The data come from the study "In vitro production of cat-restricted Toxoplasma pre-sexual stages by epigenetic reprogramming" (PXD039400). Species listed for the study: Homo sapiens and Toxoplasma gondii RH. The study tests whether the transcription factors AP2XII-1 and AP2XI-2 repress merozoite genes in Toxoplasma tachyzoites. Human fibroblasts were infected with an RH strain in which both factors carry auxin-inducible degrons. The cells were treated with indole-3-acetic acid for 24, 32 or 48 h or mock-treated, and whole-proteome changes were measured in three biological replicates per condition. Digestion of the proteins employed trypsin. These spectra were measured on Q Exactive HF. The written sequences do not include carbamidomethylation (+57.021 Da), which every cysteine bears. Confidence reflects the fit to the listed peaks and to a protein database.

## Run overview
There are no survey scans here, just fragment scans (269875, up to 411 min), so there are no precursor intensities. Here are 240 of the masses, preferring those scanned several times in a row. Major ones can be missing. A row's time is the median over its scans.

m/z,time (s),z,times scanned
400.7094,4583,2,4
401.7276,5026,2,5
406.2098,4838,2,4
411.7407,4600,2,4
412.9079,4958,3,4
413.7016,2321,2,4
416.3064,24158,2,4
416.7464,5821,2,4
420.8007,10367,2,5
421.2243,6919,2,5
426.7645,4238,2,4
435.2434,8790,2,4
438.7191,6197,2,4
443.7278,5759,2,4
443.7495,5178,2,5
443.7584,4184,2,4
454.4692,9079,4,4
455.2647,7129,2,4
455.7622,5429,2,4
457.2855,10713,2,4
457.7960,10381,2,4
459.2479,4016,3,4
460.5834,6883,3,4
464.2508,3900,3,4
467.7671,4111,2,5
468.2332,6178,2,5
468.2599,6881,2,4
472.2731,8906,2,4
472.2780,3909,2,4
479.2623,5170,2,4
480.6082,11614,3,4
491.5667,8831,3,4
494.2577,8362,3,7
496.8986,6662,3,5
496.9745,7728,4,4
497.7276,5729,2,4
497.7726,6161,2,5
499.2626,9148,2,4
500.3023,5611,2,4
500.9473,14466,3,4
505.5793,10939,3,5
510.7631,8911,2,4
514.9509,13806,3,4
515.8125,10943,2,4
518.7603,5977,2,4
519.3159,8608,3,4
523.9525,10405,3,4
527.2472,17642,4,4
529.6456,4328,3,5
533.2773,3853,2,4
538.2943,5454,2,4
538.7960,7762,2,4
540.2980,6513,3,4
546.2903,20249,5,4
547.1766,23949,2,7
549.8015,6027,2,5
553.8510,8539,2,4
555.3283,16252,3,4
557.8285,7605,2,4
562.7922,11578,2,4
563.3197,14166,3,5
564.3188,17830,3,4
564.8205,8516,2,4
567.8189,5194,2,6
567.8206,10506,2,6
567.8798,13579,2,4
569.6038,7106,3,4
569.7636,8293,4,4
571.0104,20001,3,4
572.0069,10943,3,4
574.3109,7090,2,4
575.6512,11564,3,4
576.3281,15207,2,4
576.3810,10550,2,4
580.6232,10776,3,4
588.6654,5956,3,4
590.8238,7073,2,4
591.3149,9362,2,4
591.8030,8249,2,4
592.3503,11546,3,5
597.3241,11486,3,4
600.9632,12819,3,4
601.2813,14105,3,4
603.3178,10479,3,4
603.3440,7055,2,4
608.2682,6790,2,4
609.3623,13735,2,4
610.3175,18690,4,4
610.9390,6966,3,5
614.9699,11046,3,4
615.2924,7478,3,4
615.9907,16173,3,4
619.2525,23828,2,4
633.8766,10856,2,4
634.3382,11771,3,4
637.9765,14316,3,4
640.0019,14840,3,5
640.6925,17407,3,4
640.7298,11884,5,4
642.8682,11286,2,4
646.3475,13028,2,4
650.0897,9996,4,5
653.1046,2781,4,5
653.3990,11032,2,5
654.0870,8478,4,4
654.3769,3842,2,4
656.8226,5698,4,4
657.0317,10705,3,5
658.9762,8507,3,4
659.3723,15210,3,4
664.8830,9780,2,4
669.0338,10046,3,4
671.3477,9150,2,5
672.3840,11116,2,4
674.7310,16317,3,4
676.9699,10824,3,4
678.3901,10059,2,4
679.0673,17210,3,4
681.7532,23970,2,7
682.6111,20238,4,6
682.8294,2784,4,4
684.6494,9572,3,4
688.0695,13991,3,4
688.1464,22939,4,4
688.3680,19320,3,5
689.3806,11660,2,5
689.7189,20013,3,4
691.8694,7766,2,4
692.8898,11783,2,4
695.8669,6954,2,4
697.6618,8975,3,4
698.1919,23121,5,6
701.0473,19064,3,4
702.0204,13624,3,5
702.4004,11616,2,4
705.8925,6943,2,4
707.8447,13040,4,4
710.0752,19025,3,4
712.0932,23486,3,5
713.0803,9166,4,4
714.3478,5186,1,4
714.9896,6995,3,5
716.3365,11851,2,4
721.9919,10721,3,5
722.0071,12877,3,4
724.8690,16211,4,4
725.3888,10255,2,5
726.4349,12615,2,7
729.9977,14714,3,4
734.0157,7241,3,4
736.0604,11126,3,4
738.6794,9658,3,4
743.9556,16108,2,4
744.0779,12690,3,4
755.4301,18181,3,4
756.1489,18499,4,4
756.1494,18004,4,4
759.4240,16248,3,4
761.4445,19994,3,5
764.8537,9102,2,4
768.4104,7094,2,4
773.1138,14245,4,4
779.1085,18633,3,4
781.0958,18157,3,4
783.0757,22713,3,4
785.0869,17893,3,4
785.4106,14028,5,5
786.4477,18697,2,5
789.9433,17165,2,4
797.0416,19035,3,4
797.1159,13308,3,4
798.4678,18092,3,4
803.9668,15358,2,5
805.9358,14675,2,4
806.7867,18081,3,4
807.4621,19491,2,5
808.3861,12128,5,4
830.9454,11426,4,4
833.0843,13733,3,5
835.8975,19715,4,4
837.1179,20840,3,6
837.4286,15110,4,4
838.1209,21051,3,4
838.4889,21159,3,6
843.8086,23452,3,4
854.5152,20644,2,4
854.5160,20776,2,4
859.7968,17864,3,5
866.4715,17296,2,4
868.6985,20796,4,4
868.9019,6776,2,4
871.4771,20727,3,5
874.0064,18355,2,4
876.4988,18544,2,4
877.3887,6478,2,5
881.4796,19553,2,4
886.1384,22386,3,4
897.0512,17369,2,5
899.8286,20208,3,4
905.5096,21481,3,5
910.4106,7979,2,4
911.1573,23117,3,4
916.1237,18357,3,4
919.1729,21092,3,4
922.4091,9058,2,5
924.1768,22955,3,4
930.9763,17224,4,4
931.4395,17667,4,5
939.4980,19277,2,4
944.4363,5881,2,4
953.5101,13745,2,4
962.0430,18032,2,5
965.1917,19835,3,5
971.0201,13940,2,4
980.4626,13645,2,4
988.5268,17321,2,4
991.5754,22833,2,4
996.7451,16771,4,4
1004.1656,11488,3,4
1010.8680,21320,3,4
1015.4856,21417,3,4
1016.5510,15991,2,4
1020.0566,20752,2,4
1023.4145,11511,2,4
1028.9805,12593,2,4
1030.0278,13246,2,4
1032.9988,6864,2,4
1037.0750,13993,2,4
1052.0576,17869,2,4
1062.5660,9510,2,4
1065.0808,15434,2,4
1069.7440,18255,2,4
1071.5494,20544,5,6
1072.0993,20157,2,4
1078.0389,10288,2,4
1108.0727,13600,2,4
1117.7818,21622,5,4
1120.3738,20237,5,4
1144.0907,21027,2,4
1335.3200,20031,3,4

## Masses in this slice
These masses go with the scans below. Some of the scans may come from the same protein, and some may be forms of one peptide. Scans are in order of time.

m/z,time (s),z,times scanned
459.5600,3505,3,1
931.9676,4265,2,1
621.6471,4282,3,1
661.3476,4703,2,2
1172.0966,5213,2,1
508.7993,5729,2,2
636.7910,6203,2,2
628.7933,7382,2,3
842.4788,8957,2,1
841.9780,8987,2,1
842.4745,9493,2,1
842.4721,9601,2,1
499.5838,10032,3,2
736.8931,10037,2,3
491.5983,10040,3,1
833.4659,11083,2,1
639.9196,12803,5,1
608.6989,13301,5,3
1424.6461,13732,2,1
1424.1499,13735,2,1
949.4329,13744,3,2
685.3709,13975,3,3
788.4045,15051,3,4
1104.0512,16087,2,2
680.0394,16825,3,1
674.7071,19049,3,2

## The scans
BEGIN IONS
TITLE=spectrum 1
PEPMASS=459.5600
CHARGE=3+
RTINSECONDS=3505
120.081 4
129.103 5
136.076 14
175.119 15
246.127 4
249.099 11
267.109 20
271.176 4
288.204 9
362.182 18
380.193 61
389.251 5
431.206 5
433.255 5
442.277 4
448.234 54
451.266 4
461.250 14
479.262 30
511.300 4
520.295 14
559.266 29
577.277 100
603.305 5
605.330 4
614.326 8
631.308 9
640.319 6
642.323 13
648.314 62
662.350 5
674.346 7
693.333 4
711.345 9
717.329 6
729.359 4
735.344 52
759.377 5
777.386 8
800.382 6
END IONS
Possible identities:
1) EHLVYSAECLR [very strong, 99%]
Protein: Mitochondrial-processing peptidase alpha subunit, putative (BN1205_046660, B9PUJ6, Toxoplasma gondii)
Interpreted peaks: 175.119 [y1] | 288.204 [y2] | 448.234 [y3] | 577.277 [y4] | 648.314 [y5] | 735.344 [y6] | 267.109 [b2] | 380.193 [b3] | 479.262 [b4] | 642.323 [b5] | 729.359 [b6] | 271.176 [y2-NH3] | 431.206 [y3-NH3] | 559.266 [y4-H2O] | 717.329 [y6-H2O] | 249.099 [b2-H2O] | 362.182 [b3-H2O] | 461.250 [b4-H2O] | 711.345 [b6-H2O] | 451.266 [a4] | 614.326 [a5] | 136.076 [immonium Y]

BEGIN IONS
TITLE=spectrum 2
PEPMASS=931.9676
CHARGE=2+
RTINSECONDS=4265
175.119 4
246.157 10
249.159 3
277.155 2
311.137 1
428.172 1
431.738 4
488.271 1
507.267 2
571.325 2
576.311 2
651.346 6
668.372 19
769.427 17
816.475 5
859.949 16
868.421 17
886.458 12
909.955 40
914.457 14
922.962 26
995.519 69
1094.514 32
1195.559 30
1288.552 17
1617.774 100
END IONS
Possible identities:
1) LYFQCRPETPPVEAR [very strong, 99%]
Protein: SAG-related sequence SRS48Q (TGVEG_207005, V4Z6Q4, Toxoplasma gondii)
Interpreted peaks: 175.119 [y1] | 246.157 [y2] | 571.325 [y5] | 668.372 [y6] | 769.427 [y7] | 995.519 [y9] | 576.311 [y10^2] | 277.155 [b2] | 868.421 [b6] | 1094.514 [b8] | 1195.559 [b9] | 1617.774 [b13] | 651.346 [y6-NH3] | 249.159 [a2] | 922.962 [precursor-H2O^2] | 311.137 [int(YF)]

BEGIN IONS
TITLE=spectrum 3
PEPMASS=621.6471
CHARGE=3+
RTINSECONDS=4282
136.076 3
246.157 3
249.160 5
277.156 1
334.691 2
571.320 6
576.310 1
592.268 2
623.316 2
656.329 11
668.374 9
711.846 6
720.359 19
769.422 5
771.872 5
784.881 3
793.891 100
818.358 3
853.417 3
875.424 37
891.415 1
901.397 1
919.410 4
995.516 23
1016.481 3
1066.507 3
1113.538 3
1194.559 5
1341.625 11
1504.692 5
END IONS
Same neutral mass as scan 2, in a different charge state and at about the same time. The peaks in common include scan 2's b2, y2, y5, y6, y7, y9 and y10^2.
Possible identities:
1) LYFQCRPETPPVEAR [very strong, 99%]
Protein: SAG-related sequence SRS48Q (TGVEG_207005, V4Z6Q4, Toxoplasma gondii)
Interpreted peaks: 246.157 [y2] | 571.320 [y5] | 668.374 [y6] | 334.691 [y6^2] | 769.422 [y7] | 995.516 [y9] | 576.310 [y10^2] | 656.329 [y11^2] | 720.359 [y12^2] | 793.891 [y13^2] | 875.424 [y14^2] | 277.156 [b2] | 711.846 [y12-NH3^2] | 784.881 [y13-H2O^2] | 249.160 [a2] | 592.268 [int(FQCR)] | 136.076 [immonium Y]

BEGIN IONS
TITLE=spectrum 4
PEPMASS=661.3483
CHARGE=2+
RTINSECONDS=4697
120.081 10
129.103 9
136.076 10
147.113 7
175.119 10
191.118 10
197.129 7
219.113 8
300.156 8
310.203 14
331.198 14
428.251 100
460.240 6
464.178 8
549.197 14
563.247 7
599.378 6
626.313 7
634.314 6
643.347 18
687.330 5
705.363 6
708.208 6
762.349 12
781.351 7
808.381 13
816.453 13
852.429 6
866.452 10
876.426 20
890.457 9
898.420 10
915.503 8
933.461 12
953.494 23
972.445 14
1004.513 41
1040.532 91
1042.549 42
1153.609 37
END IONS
Possible identities:
1) AFVDYNAIPPSK [very strong, 99%]
Protein: Mitochondrial-processing peptidase alpha subunit, putative (BN1205_046660, B9PUJ6, Toxoplasma gondii)
Interpreted peaks: 147.113 [y1] | 331.198 [y3] | 428.251 [y4] | 1004.513 [y9] | 219.113 [b2] | 781.351 [b7] | 129.103 [y1-H2O] | 876.426 [b8-H2O] | 191.118 [a2] | 464.178 [int(DYNA)] | 120.081 [immonium F] | 136.076 [immonium Y]

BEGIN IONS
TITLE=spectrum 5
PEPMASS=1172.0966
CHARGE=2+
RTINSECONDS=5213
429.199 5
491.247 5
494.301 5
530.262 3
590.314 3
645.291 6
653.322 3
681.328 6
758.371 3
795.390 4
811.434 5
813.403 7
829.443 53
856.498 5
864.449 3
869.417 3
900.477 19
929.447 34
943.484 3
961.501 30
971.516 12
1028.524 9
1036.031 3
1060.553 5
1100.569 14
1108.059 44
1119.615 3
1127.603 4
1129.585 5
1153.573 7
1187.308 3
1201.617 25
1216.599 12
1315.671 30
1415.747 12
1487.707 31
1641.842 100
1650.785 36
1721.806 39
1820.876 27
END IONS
Possible identities:
1) KPPTVVAYGDVSTVPHYEEVR [strong, 90%]
Protein: Mitochondrial-processing peptidase alpha subunit, putative (BN1205_046660, B9PUJ6, Toxoplasma gondii)
Interpreted peaks: 929.447 [y7] | 1129.585 [y9] | 1216.599 [y10] | 1487.707 [y13] | 1650.785 [y14] | 1721.806 [y15] | 1820.876 [y16] | 1108.059 [y20^2] | 856.498 [b8] | 1028.524 [b10] | 1127.603 [b11] | 1315.671 [b13]

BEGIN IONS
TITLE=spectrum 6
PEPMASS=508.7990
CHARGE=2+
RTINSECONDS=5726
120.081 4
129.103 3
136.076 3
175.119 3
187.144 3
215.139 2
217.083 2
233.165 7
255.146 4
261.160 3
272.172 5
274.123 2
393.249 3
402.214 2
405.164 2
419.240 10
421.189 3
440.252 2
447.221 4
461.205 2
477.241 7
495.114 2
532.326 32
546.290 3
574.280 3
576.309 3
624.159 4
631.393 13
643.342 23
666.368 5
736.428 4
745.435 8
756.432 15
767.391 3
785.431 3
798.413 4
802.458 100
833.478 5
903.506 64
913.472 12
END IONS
Possible identities:
1) LTGNVLFPR [very strong, 99%]
Protein: Mitochondrial-processing peptidase alpha subunit, putative (BN1205_046660, B9PUJ6, Toxoplasma gondii)
Interpreted peaks: 175.119 [y1] | 272.172 [y2] | 419.240 [y3] | 532.326 [y4] | 631.393 [y5] | 802.458 [y7] | 903.506 [y8] | 215.139 [b2] | 255.146 [y2-NH3] | 402.214 [y3-NH3] | 785.431 [y7-NH3] | 187.144 [a2] | 233.165 [int(LF-CO)] | 261.160 [int(LF)] | 120.081 [immonium F]

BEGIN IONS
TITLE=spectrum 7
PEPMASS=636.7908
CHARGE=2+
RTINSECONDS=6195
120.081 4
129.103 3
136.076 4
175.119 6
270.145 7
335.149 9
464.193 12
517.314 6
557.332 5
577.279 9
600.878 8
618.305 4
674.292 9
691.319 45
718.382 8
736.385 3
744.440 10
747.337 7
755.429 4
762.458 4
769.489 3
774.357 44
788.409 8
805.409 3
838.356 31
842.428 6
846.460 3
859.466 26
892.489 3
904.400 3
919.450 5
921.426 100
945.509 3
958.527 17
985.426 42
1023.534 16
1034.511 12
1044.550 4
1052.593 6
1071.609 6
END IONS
Possible identities:
1) SSIFM[+15.9949]NLECR [very strong, 99%]
Protein: Mitochondrial-processing peptidase alpha subunit, putative (BN1205_046660, B9PUJ6, Toxoplasma gondii)
Interpreted peaks: 175.119 [y1] | 335.149 [y2] | 464.193 [y3] | 577.279 [y4] | 691.319 [y5] | 838.356 [y6] | 985.426 [y7] | 674.292 [y5-NH3] | 774.357 [y6-CH4SO] | 921.426 [y7-CH4SO] | 1034.511 [y8-CH4SO] | 270.145 [b3-H2O] | 120.081 [immonium F]

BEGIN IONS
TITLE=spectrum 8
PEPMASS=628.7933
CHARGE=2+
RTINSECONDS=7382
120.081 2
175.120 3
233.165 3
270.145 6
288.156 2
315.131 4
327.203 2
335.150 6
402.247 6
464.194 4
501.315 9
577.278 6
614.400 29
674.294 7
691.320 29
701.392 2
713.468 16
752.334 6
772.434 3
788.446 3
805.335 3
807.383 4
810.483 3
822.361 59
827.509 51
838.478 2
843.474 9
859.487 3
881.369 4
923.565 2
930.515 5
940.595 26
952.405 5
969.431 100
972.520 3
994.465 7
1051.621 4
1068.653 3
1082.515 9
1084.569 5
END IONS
Relative to scan 7, this peptide measures about 15.99 Da lighter. Recurring here: scan 7's y1, y2, y3, y4 and y5. Shifted by that mass: scan 7's y6 to 822.361, y7 to 969.431.
Possible identities:
1) SSIFMNLECR [very strong, 99%]
Protein: Mitochondrial-processing peptidase alpha subunit, putative (BN1205_046660, B9PUJ6, Toxoplasma gondii)
Interpreted peaks: 175.120 [y1] | 335.150 [y2] | 464.194 [y3] | 577.278 [y4] | 691.320 [y5] | 822.361 [y6] | 969.431 [y7] | 1082.515 [y8] | 288.156 [b3] | 674.294 [y5-NH3] | 805.335 [y6-NH3] | 952.405 [y7-NH3] | 270.145 [b3-H2O] | 120.081 [immonium F]
Probable second peptide in the scan: ADQLNVLVLNR (2+, m/z 627.86): 315.131 [b3] | 402.247 [y3] | 501.315 [y4] | 614.400 [y5] | 713.468 [y6] | 827.509 [y7] | 940.595 [y8] | 1068.653 [y9]

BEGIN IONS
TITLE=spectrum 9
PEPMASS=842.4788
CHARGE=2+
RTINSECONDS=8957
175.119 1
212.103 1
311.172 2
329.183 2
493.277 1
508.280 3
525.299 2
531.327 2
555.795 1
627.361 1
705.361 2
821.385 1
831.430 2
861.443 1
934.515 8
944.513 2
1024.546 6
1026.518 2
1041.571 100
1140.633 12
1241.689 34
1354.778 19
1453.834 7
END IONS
Possible identities:
1) QTVITVPLNGEGVSIR at M+1 [very strong, 99%]
Protein: SAG-related sequence SRS48Q (TGVEG_207005, V4Z6Q4, Toxoplasma gondii)
Interpreted peaks: 175.119 [y1] | 531.327 [y5] | 831.430 [y8] | 944.513 [y9] | 1041.571 [y10] | 1140.633 [y11] | 1241.689 [y12] | 1354.778 [y13] | 1453.834 [y14] | 329.183 [b3] | 1024.546 [y10-NH3] | 212.103 [b2-H2O] | 311.172 [b3-H2O] | 525.299 [b5-H2O]

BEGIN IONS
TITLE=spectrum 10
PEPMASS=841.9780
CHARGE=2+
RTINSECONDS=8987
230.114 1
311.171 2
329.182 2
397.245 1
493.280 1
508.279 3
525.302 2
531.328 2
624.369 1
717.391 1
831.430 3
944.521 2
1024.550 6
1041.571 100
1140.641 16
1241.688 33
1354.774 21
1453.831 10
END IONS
Possible identities:
1) QTVITVPLNGEGVSIR [very strong, 99%]
Protein: SAG-related sequence SRS48Q (TGVEG_207005, V4Z6Q4, Toxoplasma gondii)
Interpreted peaks: 531.328 [y5] | 717.391 [y7] | 831.430 [y8] | 944.521 [y9] | 1041.571 [y10] | 1140.641 [y11] | 1241.688 [y12] | 1354.774 [y13] | 1453.831 [y14] | 230.114 [b2] | 329.182 [b3] | 1024.550 [y10-NH3] | 311.171 [b3-H2O] | 525.302 [b5-H2O] | 624.369 [b6-H2O]

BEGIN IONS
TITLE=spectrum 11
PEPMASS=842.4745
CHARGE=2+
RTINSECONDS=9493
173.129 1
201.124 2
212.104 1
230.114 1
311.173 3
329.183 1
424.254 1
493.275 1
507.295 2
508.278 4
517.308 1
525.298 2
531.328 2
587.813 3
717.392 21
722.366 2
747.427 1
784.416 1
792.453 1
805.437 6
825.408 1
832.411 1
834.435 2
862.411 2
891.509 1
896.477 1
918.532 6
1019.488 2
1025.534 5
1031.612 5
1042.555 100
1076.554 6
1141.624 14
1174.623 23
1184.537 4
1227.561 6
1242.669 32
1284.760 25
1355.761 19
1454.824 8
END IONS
Relative to scan 10, this peptide measures about 0.99 Da heavier. Shared peaks include that scan's b2, b3, y5 and y7. Moved by the same mass: that scan's y8 to 832.411, y10 to 1042.555, y11 to 1141.624, y12 to 1242.669, y13 to 1355.761.
Possible identities:
1) QTVITVPLN[+0.9840]GEGVSIR [very strong, 99%]
Protein: SAG-related sequence SRS48Q (TGVEG_207005, V4Z6Q4, Toxoplasma gondii)
Interpreted peaks: 531.328 [y5] | 717.392 [y7] | 832.411 [y8] | 1042.555 [y10] | 1141.624 [y11] | 1242.669 [y12] | 1355.761 [y13] | 1454.824 [y14] | 230.114 [b2] | 329.183 [b3] | 1025.534 [y10-NH3] | 212.104 [b2-H2O] | 311.173 [b3-H2O] | 424.254 [b4-H2O] | 173.129 [int(TV-CO)] | 201.124 [int(TV)]

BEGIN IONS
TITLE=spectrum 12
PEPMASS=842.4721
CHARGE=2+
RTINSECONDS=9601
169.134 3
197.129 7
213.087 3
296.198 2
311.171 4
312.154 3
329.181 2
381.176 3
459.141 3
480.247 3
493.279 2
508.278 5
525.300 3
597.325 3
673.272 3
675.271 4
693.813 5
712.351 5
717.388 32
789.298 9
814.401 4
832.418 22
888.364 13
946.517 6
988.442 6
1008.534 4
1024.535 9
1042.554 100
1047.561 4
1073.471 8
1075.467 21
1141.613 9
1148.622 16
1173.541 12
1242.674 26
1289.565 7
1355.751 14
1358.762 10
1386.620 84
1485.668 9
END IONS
Same precursor as scan 11, but 2 min later. Shared peaks include that scan's b3, y7, y8, y10, y11, y12 and y13.
Possible identities:
1) QTVITVPLN[+0.9840]GEGVSIR [strong, 90%]
Protein: SAG-related sequence SRS48Q (TGVEG_207005, V4Z6Q4, Toxoplasma gondii)
Interpreted peaks: 717.388 [y7] | 832.418 [y8] | 1042.554 [y10] | 1141.613 [y11] | 1242.674 [y12] | 1355.751 [y13] | 329.181 [b3] | 814.401 [y8-H2O] | 1024.535 [y10-H2O] | 213.087 [b2-NH3] | 311.171 [b3-H2O] | 312.154 [b3-NH3] | 525.300 [b5-H2O] | 169.134 [int(VP-CO)] | 197.129 [int(VP)]

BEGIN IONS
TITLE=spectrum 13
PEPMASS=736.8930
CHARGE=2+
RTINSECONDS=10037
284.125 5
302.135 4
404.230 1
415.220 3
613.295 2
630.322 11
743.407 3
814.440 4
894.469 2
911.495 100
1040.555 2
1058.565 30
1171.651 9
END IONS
Possible identities:
1) DSVLFPALPEASAR [very strong, 99%]
Protein: SAG-related sequence SRS48Q (TGVEG_207005, V4Z6Q4, Toxoplasma gondii)
Interpreted peaks: 404.230 [y4] | 630.322 [y6] | 743.407 [y7] | 814.440 [y8] | 911.495 [y9] | 1058.565 [y10] | 1171.651 [y11] | 302.135 [b3] | 415.220 [b4] | 613.295 [y6-NH3] | 894.469 [y9-NH3] | 1040.555 [y10-H2O] | 284.125 [b3-H2O]

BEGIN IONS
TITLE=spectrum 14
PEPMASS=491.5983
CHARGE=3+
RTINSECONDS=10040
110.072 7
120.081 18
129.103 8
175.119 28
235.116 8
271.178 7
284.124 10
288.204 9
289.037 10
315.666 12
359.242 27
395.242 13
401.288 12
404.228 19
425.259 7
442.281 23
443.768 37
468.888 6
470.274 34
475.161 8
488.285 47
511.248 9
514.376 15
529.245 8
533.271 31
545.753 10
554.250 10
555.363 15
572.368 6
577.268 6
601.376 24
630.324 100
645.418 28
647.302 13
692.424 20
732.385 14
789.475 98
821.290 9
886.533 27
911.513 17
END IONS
Possible identities:
1) DSVLFPALPEASAR [strong, 90%]
Protein: SAG-related sequence SRS48Q (TGVEG_207005, V4Z6Q4, Toxoplasma gondii)
Interpreted peaks: 175.119 [y1] | 404.228 [y4] | 533.271 [y5] | 630.324 [y6] | 315.666 [y6^2] | 284.124 [b3-H2O] | 120.081 [immonium F]

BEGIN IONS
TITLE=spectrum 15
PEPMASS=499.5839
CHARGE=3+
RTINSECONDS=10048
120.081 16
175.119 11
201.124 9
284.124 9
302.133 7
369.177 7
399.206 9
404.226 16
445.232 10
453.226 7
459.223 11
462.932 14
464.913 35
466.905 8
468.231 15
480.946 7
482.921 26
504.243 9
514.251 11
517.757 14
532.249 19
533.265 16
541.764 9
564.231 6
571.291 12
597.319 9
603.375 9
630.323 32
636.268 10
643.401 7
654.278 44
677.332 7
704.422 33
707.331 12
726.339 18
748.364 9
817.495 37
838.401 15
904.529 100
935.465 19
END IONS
Against scan 14, this peptide measures about 23.96 Da heavier. Shared peaks include that scan's y1 and y4. Shifted by that mass: scan 14's y6 to 654.278.
Possible identities:
1) DSVLFPALPEASAR with an aluminium ion in place of three protons (+23.958 Da) (unlocalised) [strong, 90%]
Protein: SAG-related sequence SRS48Q (TGVEG_207005, V4Z6Q4, Toxoplasma gondii)
Interpreted peaks: 175.119 [y1] | 404.226 [y4] | 654.278 [y6] | 838.401 [y8] | 468.231 [y9^2] | 541.764 [y10^2] | 399.206 [y11^3] | 302.133 [b3] | 636.268 [y6-H2O] | 459.223 [y9-H2O^2] | 284.124 [b3-H2O] | 120.081 [immonium F]

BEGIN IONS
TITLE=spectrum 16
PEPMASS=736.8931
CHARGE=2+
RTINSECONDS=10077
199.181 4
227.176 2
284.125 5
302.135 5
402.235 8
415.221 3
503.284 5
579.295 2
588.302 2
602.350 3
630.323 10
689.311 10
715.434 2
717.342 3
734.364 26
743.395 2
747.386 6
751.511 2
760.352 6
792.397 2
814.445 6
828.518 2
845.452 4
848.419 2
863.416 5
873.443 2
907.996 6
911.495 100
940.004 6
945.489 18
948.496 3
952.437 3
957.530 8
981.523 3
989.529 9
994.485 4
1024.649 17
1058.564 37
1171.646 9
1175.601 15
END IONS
Same precursor as scan 13. The peaks in common include that scan's b3, b4, y6, y7, y8, y9, y10 and y11.
Possible identities:
1) DSVLFPALPEASAR [strong, 90%]
Protein: SAG-related sequence SRS48Q (TGVEG_207005, V4Z6Q4, Toxoplasma gondii)
Interpreted peaks: 630.323 [y6] | 743.395 [y7] | 814.445 [y8] | 911.495 [y9] | 1058.564 [y10] | 1171.646 [y11] | 302.135 [b3] | 415.221 [b4] | 284.125 [b3-H2O]

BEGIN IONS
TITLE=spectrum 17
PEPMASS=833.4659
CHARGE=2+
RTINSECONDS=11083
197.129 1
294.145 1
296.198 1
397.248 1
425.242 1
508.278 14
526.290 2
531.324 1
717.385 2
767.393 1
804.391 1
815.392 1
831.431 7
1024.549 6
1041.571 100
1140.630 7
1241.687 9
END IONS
Against scan 10, the neutral mass is about 17.02 Da lighter. The peaks in common include scan 10's y5, y7, y8, y10, y11 and y12.
Possible identities:
1) [-17.0265]-QTVITVPLNGEGVSIR [strong, 90%]
Protein: SAG-related sequence SRS48Q (TGVEG_207005, V4Z6Q4, Toxoplasma gondii)
Interpreted peaks: 531.324 [y5] | 717.385 [y7] | 831.431 [y8] | 1041.571 [y10] | 1140.630 [y11] | 1241.687 [y12] | 425.242 [b4] | 526.290 [b5] | 1024.549 [y10-NH3] | 294.145 [b3-H2O] | 508.278 [b5-H2O] | 397.248 [a4] | 197.129 [int(VP)]

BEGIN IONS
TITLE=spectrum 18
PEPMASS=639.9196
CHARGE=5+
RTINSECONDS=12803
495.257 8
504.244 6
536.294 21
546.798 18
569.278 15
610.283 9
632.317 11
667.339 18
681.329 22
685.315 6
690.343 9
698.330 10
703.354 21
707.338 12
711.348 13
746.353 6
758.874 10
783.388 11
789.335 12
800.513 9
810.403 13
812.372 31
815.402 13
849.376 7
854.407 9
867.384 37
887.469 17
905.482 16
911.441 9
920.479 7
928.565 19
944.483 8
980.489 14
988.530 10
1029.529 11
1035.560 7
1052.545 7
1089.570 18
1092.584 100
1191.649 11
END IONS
Possible identities:
1) RLEHMPDQMVSELLHTTAWHNNTLGHK [strong, 90%]
Protein: Mitochondrial-processing peptidase alpha subunit, putative (BN1205_046660, B9PUJ6, Toxoplasma gondii)
Interpreted peaks: 920.479 [y8] | 690.343 [y12^2] | 758.874 [y13^2] | 815.402 [y14^2] | 1029.529 [y18^2] | 536.294 [b4] | 667.339 [b5] | 504.244 [b8^2] | 681.329 [y12-H2O^2] | 610.283 [b10-H2O^2]

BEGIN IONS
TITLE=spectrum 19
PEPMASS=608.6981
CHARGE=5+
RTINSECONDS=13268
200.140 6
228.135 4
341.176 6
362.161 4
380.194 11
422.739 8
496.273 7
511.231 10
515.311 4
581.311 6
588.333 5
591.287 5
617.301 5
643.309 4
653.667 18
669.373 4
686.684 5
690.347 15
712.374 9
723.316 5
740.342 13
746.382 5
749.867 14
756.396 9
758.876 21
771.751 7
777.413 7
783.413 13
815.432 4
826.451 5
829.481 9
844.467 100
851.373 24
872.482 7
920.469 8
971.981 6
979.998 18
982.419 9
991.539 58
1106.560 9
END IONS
Against scan 18, the neutral mass is about 156.11 Da lighter. Recurring here: that scan's y8, y12^2 and y13^2. Shifted by that mass: scan 18's b4 to 380.194 (b3 here), b5 to 511.231 (b4 here).
Possible identities:
1) LEHMPDQMVSELLHTTAWHNNTLGHK [strong, 90%]
Protein: Mitochondrial-processing peptidase alpha subunit, putative (BN1205_046660, B9PUJ6, Toxoplasma gondii)
Interpreted peaks: 669.373 [y6] | 783.413 [y7] | 920.469 [y8] | 1106.560 [y9] | 690.347 [y12^2] | 758.876 [y13^2] | 979.998 [y17^2] | 653.667 [y17^3] | 686.684 [y18^3] | 380.194 [b3] | 511.231 [b4] | 723.316 [b6] | 362.161 [b6^2] | 851.373 [b7] | 982.419 [b8] | 749.867 [y13-H2O^2]

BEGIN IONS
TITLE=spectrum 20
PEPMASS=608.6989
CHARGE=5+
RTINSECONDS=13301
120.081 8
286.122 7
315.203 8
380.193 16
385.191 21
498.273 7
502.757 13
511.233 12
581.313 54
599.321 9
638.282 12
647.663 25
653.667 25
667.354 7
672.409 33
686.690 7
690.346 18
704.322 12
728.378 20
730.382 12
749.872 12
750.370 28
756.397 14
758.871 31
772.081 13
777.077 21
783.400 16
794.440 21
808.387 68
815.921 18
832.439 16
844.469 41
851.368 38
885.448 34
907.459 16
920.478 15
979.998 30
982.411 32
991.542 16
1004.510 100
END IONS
Same precursor as scan 19. Recurring here: that scan's b7, b8, y8, y12^2, y13^2, y17^2, y17^3 and y18^3.
Possible identities:
1) LEHMPDQMVSELLHTTAWHNNTLGHK [strong, 90%]
Protein: Mitochondrial-processing peptidase alpha subunit, putative (BN1205_046660, B9PUJ6, Toxoplasma gondii)
Interpreted peaks: 920.478 [y8] | 690.346 [y12^2] | 758.871 [y13^2] | 979.998 [y17^2] | 653.667 [y17^3] | 686.690 [y18^3] | 380.193 [b3] | 511.233 [b4] | 851.368 [b7] | 982.411 [b8] | 749.872 [y13-H2O^2] | 750.370 [y13-NH3^2]

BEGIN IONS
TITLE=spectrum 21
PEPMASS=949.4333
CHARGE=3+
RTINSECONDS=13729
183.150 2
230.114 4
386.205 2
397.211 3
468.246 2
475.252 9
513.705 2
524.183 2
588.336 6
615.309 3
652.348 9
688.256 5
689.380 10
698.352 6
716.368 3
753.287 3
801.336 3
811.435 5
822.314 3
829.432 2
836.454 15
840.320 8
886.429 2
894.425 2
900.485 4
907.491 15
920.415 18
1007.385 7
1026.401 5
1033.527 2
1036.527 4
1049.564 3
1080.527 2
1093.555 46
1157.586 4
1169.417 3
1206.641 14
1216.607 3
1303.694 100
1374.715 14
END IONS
Possible identities:
1) TQFCTDSWCSAQAPLGEAFTIAQEK [very strong, 99%]
Protein: SAG-related sequence SRS48Q (TGVEG_207005, V4Z6Q4, Toxoplasma gondii)
Interpreted peaks: 475.252 [y4] | 588.336 [y5] | 689.380 [y6] | 836.454 [y7] | 907.491 [y8] | 1036.527 [y9] | 1093.555 [y10] | 1206.641 [y11] | 1303.694 [y12] | 652.348 [y12^2] | 230.114 [b2] | 753.287 [b6] | 840.320 [b7] | 1026.401 [b8] | 386.205 [y3-H2O] | 822.314 [b7-H2O] | 397.211 [int(PLGE)] | 468.246 [int(PLGEA)] | 524.183 [int(FCTD)]

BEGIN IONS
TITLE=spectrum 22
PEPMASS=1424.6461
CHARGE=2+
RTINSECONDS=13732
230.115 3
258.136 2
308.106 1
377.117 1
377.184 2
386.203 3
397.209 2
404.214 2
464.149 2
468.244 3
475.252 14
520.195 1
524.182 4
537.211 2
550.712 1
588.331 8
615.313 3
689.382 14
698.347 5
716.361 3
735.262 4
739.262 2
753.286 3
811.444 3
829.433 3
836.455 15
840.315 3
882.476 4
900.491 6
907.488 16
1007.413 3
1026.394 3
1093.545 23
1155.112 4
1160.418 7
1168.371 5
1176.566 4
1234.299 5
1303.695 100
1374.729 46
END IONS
Possible identities:
1) TQFCTDSWCSAQAPLGEAFTIAQEK at M+2 [strong, 95%]
Protein: SAG-related sequence SRS48Q (TGVEG_207005, V4Z6Q4, Toxoplasma gondii)
Interpreted peaks: 404.214 [y3] | 475.252 [y4] | 588.331 [y5] | 689.382 [y6] | 836.455 [y7] | 907.488 [y8] | 1093.545 [y10] | 1303.695 [y12] | 1374.729 [y13] | 230.115 [b2] | 377.184 [b3] | 537.211 [b4] | 753.286 [b6] | 840.315 [b7] | 1026.394 [b8] | 386.203 [y3-H2O] | 520.195 [b4-NH3] | 735.262 [b6-H2O] | 308.106 [int(FC)] | 397.209 [int(PLGE)] | 468.244 [int(PLGEA)] | 524.182 [int(FCTD)] | 615.313 [int(PLGEAF)]

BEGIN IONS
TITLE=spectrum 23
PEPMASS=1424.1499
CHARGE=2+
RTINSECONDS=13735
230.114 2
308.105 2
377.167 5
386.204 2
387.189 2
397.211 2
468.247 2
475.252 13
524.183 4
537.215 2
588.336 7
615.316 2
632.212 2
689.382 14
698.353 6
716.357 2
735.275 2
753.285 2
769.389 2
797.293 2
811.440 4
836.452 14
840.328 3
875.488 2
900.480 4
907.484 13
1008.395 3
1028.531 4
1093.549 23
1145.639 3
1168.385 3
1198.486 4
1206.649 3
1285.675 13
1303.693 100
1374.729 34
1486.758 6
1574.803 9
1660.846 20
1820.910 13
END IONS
Possible identities:
1) TQFCTDSWCSAQAPLGEAFTIAQEK at M+1 [very strong, 99%]
Protein: SAG-related sequence SRS48Q (TGVEG_207005, V4Z6Q4, Toxoplasma gondii)
Interpreted peaks: 475.252 [y4] | 588.336 [y5] | 689.382 [y6] | 836.452 [y7] | 907.484 [y8] | 1093.549 [y10] | 1206.649 [y11] | 1303.693 [y12] | 1374.729 [y13] | 1660.846 [y16] | 1820.910 [y17] | 230.114 [b2] | 537.215 [b4] | 753.285 [b6] | 840.328 [b7] | 386.204 [y3-H2O] | 387.189 [y3-NH3] | 1285.675 [y12-H2O] | 735.275 [b6-H2O] | 1008.395 [b8-H2O] | 308.105 [int(FC)] | 397.211 [int(PLGE)] | 468.247 [int(PLGEA)] | 524.183 [int(FCTD)] | 615.316 [int(PLGEAF)]

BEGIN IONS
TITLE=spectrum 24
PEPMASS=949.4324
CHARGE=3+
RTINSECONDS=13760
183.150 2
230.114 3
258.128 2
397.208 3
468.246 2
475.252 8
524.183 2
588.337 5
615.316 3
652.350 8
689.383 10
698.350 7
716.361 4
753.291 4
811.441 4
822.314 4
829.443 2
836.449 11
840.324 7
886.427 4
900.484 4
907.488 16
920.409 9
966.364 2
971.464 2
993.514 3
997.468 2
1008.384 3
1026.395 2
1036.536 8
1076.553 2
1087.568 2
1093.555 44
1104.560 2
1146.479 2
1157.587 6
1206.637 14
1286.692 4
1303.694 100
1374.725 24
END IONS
Same precursor as scan 21. Shared peaks include that scan's y6, y7, y8, y9, y10, y11, y12 and y12^2.
Possible identities:
1) TQFCTDSWCSAQAPLGEAFTIAQEK [very strong, 99%]
Protein: SAG-related sequence SRS48Q (TGVEG_207005, V4Z6Q4, Toxoplasma gondii)
Interpreted peaks: 475.252 [y4] | 588.337 [y5] | 689.383 [y6] | 836.449 [y7] | 907.488 [y8] | 1036.536 [y9] | 1093.555 [y10] | 1206.637 [y11] | 1303.694 [y12] | 652.350 [y12^2] | 1374.725 [y13] | 230.114 [b2] | 753.291 [b6] | 840.324 [b7] | 1026.395 [b8] | 822.314 [b7-H2O] | 1008.384 [b8-H2O] | 397.208 [int(PLGE)] | 468.246 [int(PLGEA)] | 524.183 [int(FCTD)] | 615.316 [int(PLGEAF)]

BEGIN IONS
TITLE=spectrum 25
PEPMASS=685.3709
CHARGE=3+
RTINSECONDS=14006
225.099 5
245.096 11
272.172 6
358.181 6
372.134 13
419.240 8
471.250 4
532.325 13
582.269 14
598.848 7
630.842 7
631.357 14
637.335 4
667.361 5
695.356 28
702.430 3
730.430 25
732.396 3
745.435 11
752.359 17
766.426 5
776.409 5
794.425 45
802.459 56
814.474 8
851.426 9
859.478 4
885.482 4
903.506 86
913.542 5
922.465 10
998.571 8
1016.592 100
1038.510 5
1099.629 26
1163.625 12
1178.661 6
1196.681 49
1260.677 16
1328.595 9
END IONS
Against scan 6, the neutral mass is about 1037.51 Da heavier. Shared peaks include scan 6's y2, y3, y4, y7 and y8.
Possible identities:
1) SHM[+15.9949]PLLVPM[+15.9949]LTGNVLFPR [very strong, 99%]
Protein: Mitochondrial-processing peptidase alpha subunit, putative (BN1205_046660, B9PUJ6, Toxoplasma gondii)
Interpreted peaks: 272.172 [y2] | 419.240 [y3] | 532.325 [y4] | 745.435 [y6] | 802.459 [y7] | 903.506 [y8] | 1016.592 [y9] | 1163.625 [y10] | 1260.677 [y11] | 630.842 [y11^2] | 225.099 [b2] | 372.134 [b3] | 582.269 [b5] | 695.356 [b6] | 794.425 [b7] | 1038.510 [b9] | 998.571 [y9-H2O] | 1099.629 [y10-CH4SO] | 1196.681 [y11-CH4SO] | 598.848 [y11-CH4SO^2] | 631.357 [b6-CH4SO] | 730.430 [b7-CH4SO] | 776.409 [b7-H2O] | 667.361 [a6] | 766.426 [a7] | 245.096 [int(M[+15.9949]P)] | 358.181 [int(M[+15.9949]PL)]

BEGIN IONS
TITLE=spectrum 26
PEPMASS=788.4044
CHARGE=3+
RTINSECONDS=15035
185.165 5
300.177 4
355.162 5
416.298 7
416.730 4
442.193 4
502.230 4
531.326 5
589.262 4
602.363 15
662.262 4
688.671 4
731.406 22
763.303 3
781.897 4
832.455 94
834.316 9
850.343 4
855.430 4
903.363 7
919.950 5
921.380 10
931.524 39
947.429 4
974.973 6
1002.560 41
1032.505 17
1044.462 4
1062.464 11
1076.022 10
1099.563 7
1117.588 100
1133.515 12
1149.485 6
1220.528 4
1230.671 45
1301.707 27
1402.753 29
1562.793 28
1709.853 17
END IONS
Possible identities:
1) VISPQEFCTAIDAVTEADIKR [very strong, 99%]
Protein: Mitochondrial-processing peptidase alpha subunit, putative (BN1205_046660, B9PUJ6, Toxoplasma gondii)
Interpreted peaks: 416.298 [y3] | 531.326 [y4] | 602.363 [y5] | 731.406 [y6] | 832.455 [y7] | 416.730 [y7^2] | 931.524 [y8] | 1002.560 [y9] | 1117.588 [y10] | 1230.671 [y11] | 1301.707 [y12] | 1402.753 [y13] | 1562.793 [y14] | 781.897 [y14^2] | 1709.853 [y15] | 855.430 [y15^2] | 919.950 [y16^2] | 1032.505 [y18^2] | 688.671 [y18^3] | 1076.022 [y19^2] | 974.973 [y17-H2O^2] | 185.165 [a2] | 355.162 [int(PQE)] | 442.193 [int(SPQE)] | 502.230 [int(PQEF)] | 662.262 [int(PQEFC)]

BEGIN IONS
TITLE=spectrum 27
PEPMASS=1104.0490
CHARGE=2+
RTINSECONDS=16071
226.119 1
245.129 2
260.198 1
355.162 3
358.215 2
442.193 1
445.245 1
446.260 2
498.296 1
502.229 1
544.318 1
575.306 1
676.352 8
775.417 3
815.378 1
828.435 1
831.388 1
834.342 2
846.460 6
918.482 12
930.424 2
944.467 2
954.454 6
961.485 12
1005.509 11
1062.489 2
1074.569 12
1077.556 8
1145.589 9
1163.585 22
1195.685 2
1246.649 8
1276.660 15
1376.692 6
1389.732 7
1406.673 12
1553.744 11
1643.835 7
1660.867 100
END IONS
Relative to scan 26, the neutral mass is about 156.11 Da lighter. Moved by the same mass: that scan's y3 to 260.198 (y2 here), y5 to 446.260 (y4 here), y6 to 575.306 (y5 here), y7 to 676.352 (y6 here), y8 to 775.417 (y7 here).
Possible identities:
1) VISPQEFCTAIDAVTEADIK [very strong, 99%]
Protein: Mitochondrial-processing peptidase alpha subunit, putative (BN1205_046660, B9PUJ6, Toxoplasma gondii)
Interpreted peaks: 260.198 [y2] | 446.260 [y4] | 575.306 [y5] | 676.352 [y6] | 775.417 [y7] | 846.460 [y8] | 961.485 [y9] | 1074.569 [y10] | 1145.589 [y11] | 1246.649 [y12] | 1406.673 [y13] | 1553.744 [y14] | 954.454 [y17^2] | 1062.489 [b9] | 828.435 [y8-H2O] | 944.467 [y9-NH3] | 355.162 [int(PQE)] | 442.193 [int(SPQE)] | 502.229 [int(PQEF)]

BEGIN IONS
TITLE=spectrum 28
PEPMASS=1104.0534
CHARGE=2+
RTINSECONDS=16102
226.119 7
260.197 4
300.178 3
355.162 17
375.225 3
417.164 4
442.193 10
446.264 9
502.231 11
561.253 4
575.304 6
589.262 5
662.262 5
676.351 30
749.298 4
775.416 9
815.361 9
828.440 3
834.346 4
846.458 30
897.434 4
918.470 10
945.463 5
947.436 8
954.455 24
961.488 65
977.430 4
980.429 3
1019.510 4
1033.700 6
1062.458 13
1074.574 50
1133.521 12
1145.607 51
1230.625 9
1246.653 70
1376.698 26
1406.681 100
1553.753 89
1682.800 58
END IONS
The same precursor as scan 27. Shared peaks include that scan's y8, y9, y10, y11, y12, y13, y14 and y17^2.
Possible identities:
1) VISPQEFCTAIDAVTEADIK [very strong, 99%]
Protein: Mitochondrial-processing peptidase alpha subunit, putative (BN1205_046660, B9PUJ6, Toxoplasma gondii)
Interpreted peaks: 260.197 [y2] | 375.225 [y3] | 446.264 [y4] | 575.304 [y5] | 676.351 [y6] | 775.416 [y7] | 846.458 [y8] | 961.488 [y9] | 1074.574 [y10] | 1145.607 [y11] | 1246.653 [y12] | 1406.681 [y13] | 1553.753 [y14] | 1682.800 [y15] | 954.455 [y17^2] | 1133.521 [b10] | 828.440 [y8-H2O] | 945.463 [y17-H2O^2] | 226.119 [int(PQ)] | 355.162 [int(PQE)] | 417.164 [int(TEAD)] | 442.193 [int(SPQE)] | 502.231 [int(PQEF)] | 662.262 [int(PQEFC)]

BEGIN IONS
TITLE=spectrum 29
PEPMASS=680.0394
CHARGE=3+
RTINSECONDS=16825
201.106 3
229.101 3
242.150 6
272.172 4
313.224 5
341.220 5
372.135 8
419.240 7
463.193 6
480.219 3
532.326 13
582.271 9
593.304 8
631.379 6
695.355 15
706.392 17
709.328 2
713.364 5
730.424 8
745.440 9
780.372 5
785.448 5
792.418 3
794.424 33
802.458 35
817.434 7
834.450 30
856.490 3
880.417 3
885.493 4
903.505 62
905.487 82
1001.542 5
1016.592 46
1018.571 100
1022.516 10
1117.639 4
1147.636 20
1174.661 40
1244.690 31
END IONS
Relative to scan 25, this peptide measures about 15.99 Da lighter. The peaks in common include that scan's b7, y2, y3, y4, y6, y7, y8 and y9. Shifted by that mass: that scan's b9 to 1022.516, y10 to 1147.636, y11 to 1244.690.
Possible identities:
1) SHM[+15.9949]PLLVPMLTGNVLFPR [very strong, 99%]
Protein: Mitochondrial-processing peptidase alpha subunit, putative (BN1205_046660, B9PUJ6, Toxoplasma gondii)
Interpreted peaks: 272.172 [y2] | 419.240 [y3] | 532.326 [y4] | 745.440 [y6] | 802.458 [y7] | 903.505 [y8] | 1016.592 [y9] | 1147.636 [y10] | 1244.690 [y11] | 372.135 [b3] | 582.271 [b5] | 695.355 [b6] | 794.424 [b7] | 1022.516 [b9] | 885.493 [y8-H2O] | 730.424 [b7-CH4SO] | 201.106 [int(PM-CO)] | 229.101 [int(PM)]

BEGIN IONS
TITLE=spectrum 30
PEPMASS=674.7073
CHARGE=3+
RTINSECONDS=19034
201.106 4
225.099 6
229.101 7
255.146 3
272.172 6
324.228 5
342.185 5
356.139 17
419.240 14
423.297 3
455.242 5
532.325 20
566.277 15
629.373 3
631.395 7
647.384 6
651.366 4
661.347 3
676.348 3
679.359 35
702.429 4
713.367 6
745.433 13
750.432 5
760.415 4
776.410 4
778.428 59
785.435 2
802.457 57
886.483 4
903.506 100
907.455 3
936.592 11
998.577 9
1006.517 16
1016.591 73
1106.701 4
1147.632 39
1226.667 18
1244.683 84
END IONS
Against scan 29, the neutral mass is about 16.00 Da lighter. Shared peaks include scan 29's y3, y4, y6, y7, y8, y9, y10 and y11. Moved by the same mass: scan 29's b3 to 356.139, b5 to 566.277, b6 to 679.359, b7 to 778.428, b9 to 1006.517.
Possible identities:
1) SHMPLLVPMLTGNVLFPR [very strong, 99%]
Protein: Mitochondrial-processing peptidase alpha subunit, putative (BN1205_046660, B9PUJ6, Toxoplasma gondii)
Interpreted peaks: 272.172 [y2] | 419.240 [y3] | 532.325 [y4] | 631.395 [y5] | 745.433 [y6] | 802.457 [y7] | 903.506 [y8] | 1016.591 [y9] | 1147.632 [y10] | 1244.683 [y11] | 225.099 [b2] | 356.139 [b3] | 566.277 [b5] | 679.359 [b6] | 778.428 [b7] | 1006.517 [b9] | 255.146 [y2-NH3] | 785.435 [y7-NH3] | 886.483 [y8-NH3] | 998.577 [y9-H2O] | 1226.667 [y11-H2O] | 661.347 [b6-H2O] | 760.415 [b7-H2O] | 651.366 [a6] | 750.432 [a7] | 201.106 [int(MP-CO)] | 229.101 [int(MP)] | 324.228 [int(PLL)] | 342.185 [int(MPL)] | 423.297 [int(PLLV)]

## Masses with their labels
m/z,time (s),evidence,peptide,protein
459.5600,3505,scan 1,EHLVYSAECLR,"Mitochondrial-processing peptidase alpha subunit, putative (B9PUJ6)"
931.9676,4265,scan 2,LYFQCRPETPPVEAR,SAG-related sequence SRS48Q (V4Z6Q4)
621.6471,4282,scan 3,LYFQCRPETPPVEAR,SAG-related sequence SRS48Q (V4Z6Q4)
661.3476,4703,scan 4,AFVDYNAIPPSK,"Mitochondrial-processing peptidase alpha subunit, putative (B9PUJ6)"
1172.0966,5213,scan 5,KPPTVVAYGDVSTVPHYEEVR,"Mitochondrial-processing peptidase alpha subunit, putative (B9PUJ6)"
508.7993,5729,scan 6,LTGNVLFPR,"Mitochondrial-processing peptidase alpha subunit, putative (B9PUJ6)"
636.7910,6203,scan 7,SSIFM[+15.9949]NLECR,"Mitochondrial-processing peptidase alpha subunit, putative (B9PUJ6)"
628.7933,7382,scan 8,SSIFMNLECR,"Mitochondrial-processing peptidase alpha subunit, putative (B9PUJ6)"
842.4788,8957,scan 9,QTVITVPLNGEGVSIR at M+1,SAG-related sequence SRS48Q (V4Z6Q4)
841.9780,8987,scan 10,QTVITVPLNGEGVSIR,SAG-related sequence SRS48Q (V4Z6Q4)
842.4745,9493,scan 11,QTVITVPLN[+0.9840]GEGVSIR,SAG-related sequence SRS48Q (V4Z6Q4)
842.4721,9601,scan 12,QTVITVPLN[+0.9840]GEGVSIR,SAG-related sequence SRS48Q (V4Z6Q4)
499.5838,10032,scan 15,DSVLFPALPEASAR + an aluminium ion in place of three protons (+23.958 Da) (site open),SAG-related sequence SRS48Q (V4Z6Q4)
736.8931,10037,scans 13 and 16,DSVLFPALPEASAR,SAG-related sequence SRS48Q (V4Z6Q4)
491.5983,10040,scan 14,DSVLFPALPEASAR,SAG-related sequence SRS48Q (V4Z6Q4)
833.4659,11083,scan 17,[-17.0265]-QTVITVPLNGEGVSIR,SAG-related sequence SRS48Q (V4Z6Q4)
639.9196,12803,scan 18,RLEHMPDQMVSELLHTTAWHNNTLGHK,"Mitochondrial-processing peptidase alpha subunit, putative (B9PUJ6)"
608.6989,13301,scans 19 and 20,LEHMPDQMVSELLHTTAWHNNTLGHK,"Mitochondrial-processing peptidase alpha subunit, putative (B9PUJ6)"
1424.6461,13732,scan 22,TQFCTDSWCSAQAPLGEAFTIAQEK at M+2,SAG-related sequence SRS48Q (V4Z6Q4)
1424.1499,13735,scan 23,TQFCTDSWCSAQAPLGEAFTIAQEK at M+1,SAG-related sequence SRS48Q (V4Z6Q4)
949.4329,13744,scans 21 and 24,TQFCTDSWCSAQAPLGEAFTIAQEK,SAG-related sequence SRS48Q (V4Z6Q4)
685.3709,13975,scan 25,SHM[+15.9949]PLLVPM[+15.9949]LTGNVLFPR,"Mitochondrial-processing peptidase alpha subunit, putative (B9PUJ6)"
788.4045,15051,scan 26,VISPQEFCTAIDAVTEADIKR,"Mitochondrial-processing peptidase alpha subunit, putative (B9PUJ6)"
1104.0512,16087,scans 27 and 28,VISPQEFCTAIDAVTEADIK,"Mitochondrial-processing peptidase alpha subunit, putative (B9PUJ6)"
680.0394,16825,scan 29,SHM[+15.9949]PLLVPMLTGNVLFPR,"Mitochondrial-processing peptidase alpha subunit, putative (B9PUJ6)"
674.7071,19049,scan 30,SHMPLLVPMLTGNVLFPR,"Mitochondrial-processing peptidase alpha subunit, putative (B9PUJ6)"

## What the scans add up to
- Scans 1, 4, 5, 6, 7, 8, 18, 19, 20, 25, 26, 27, 28, 29 and 30: 10 peptides of Mitochondrial-processing peptidase alpha subunit, putative (BN1205_046660, B9PUJ6, Toxoplasma gondii). These scans cover residues 210-238, 257-283, 331-342, 479-488, 505-525 and 533-553 of its 563 residues.
- Scans 2, 3, 9, 10, 11, 12, 13, 14, 15, 16, 17, 21, 22, 23 and 24: 4 peptides of SAG-related sequence SRS48Q (TGVEG_207005, V4Z6Q4, Toxoplasma gondii). These scans cover residues 53-68, 74-112 and 146-160 of its 375 residues.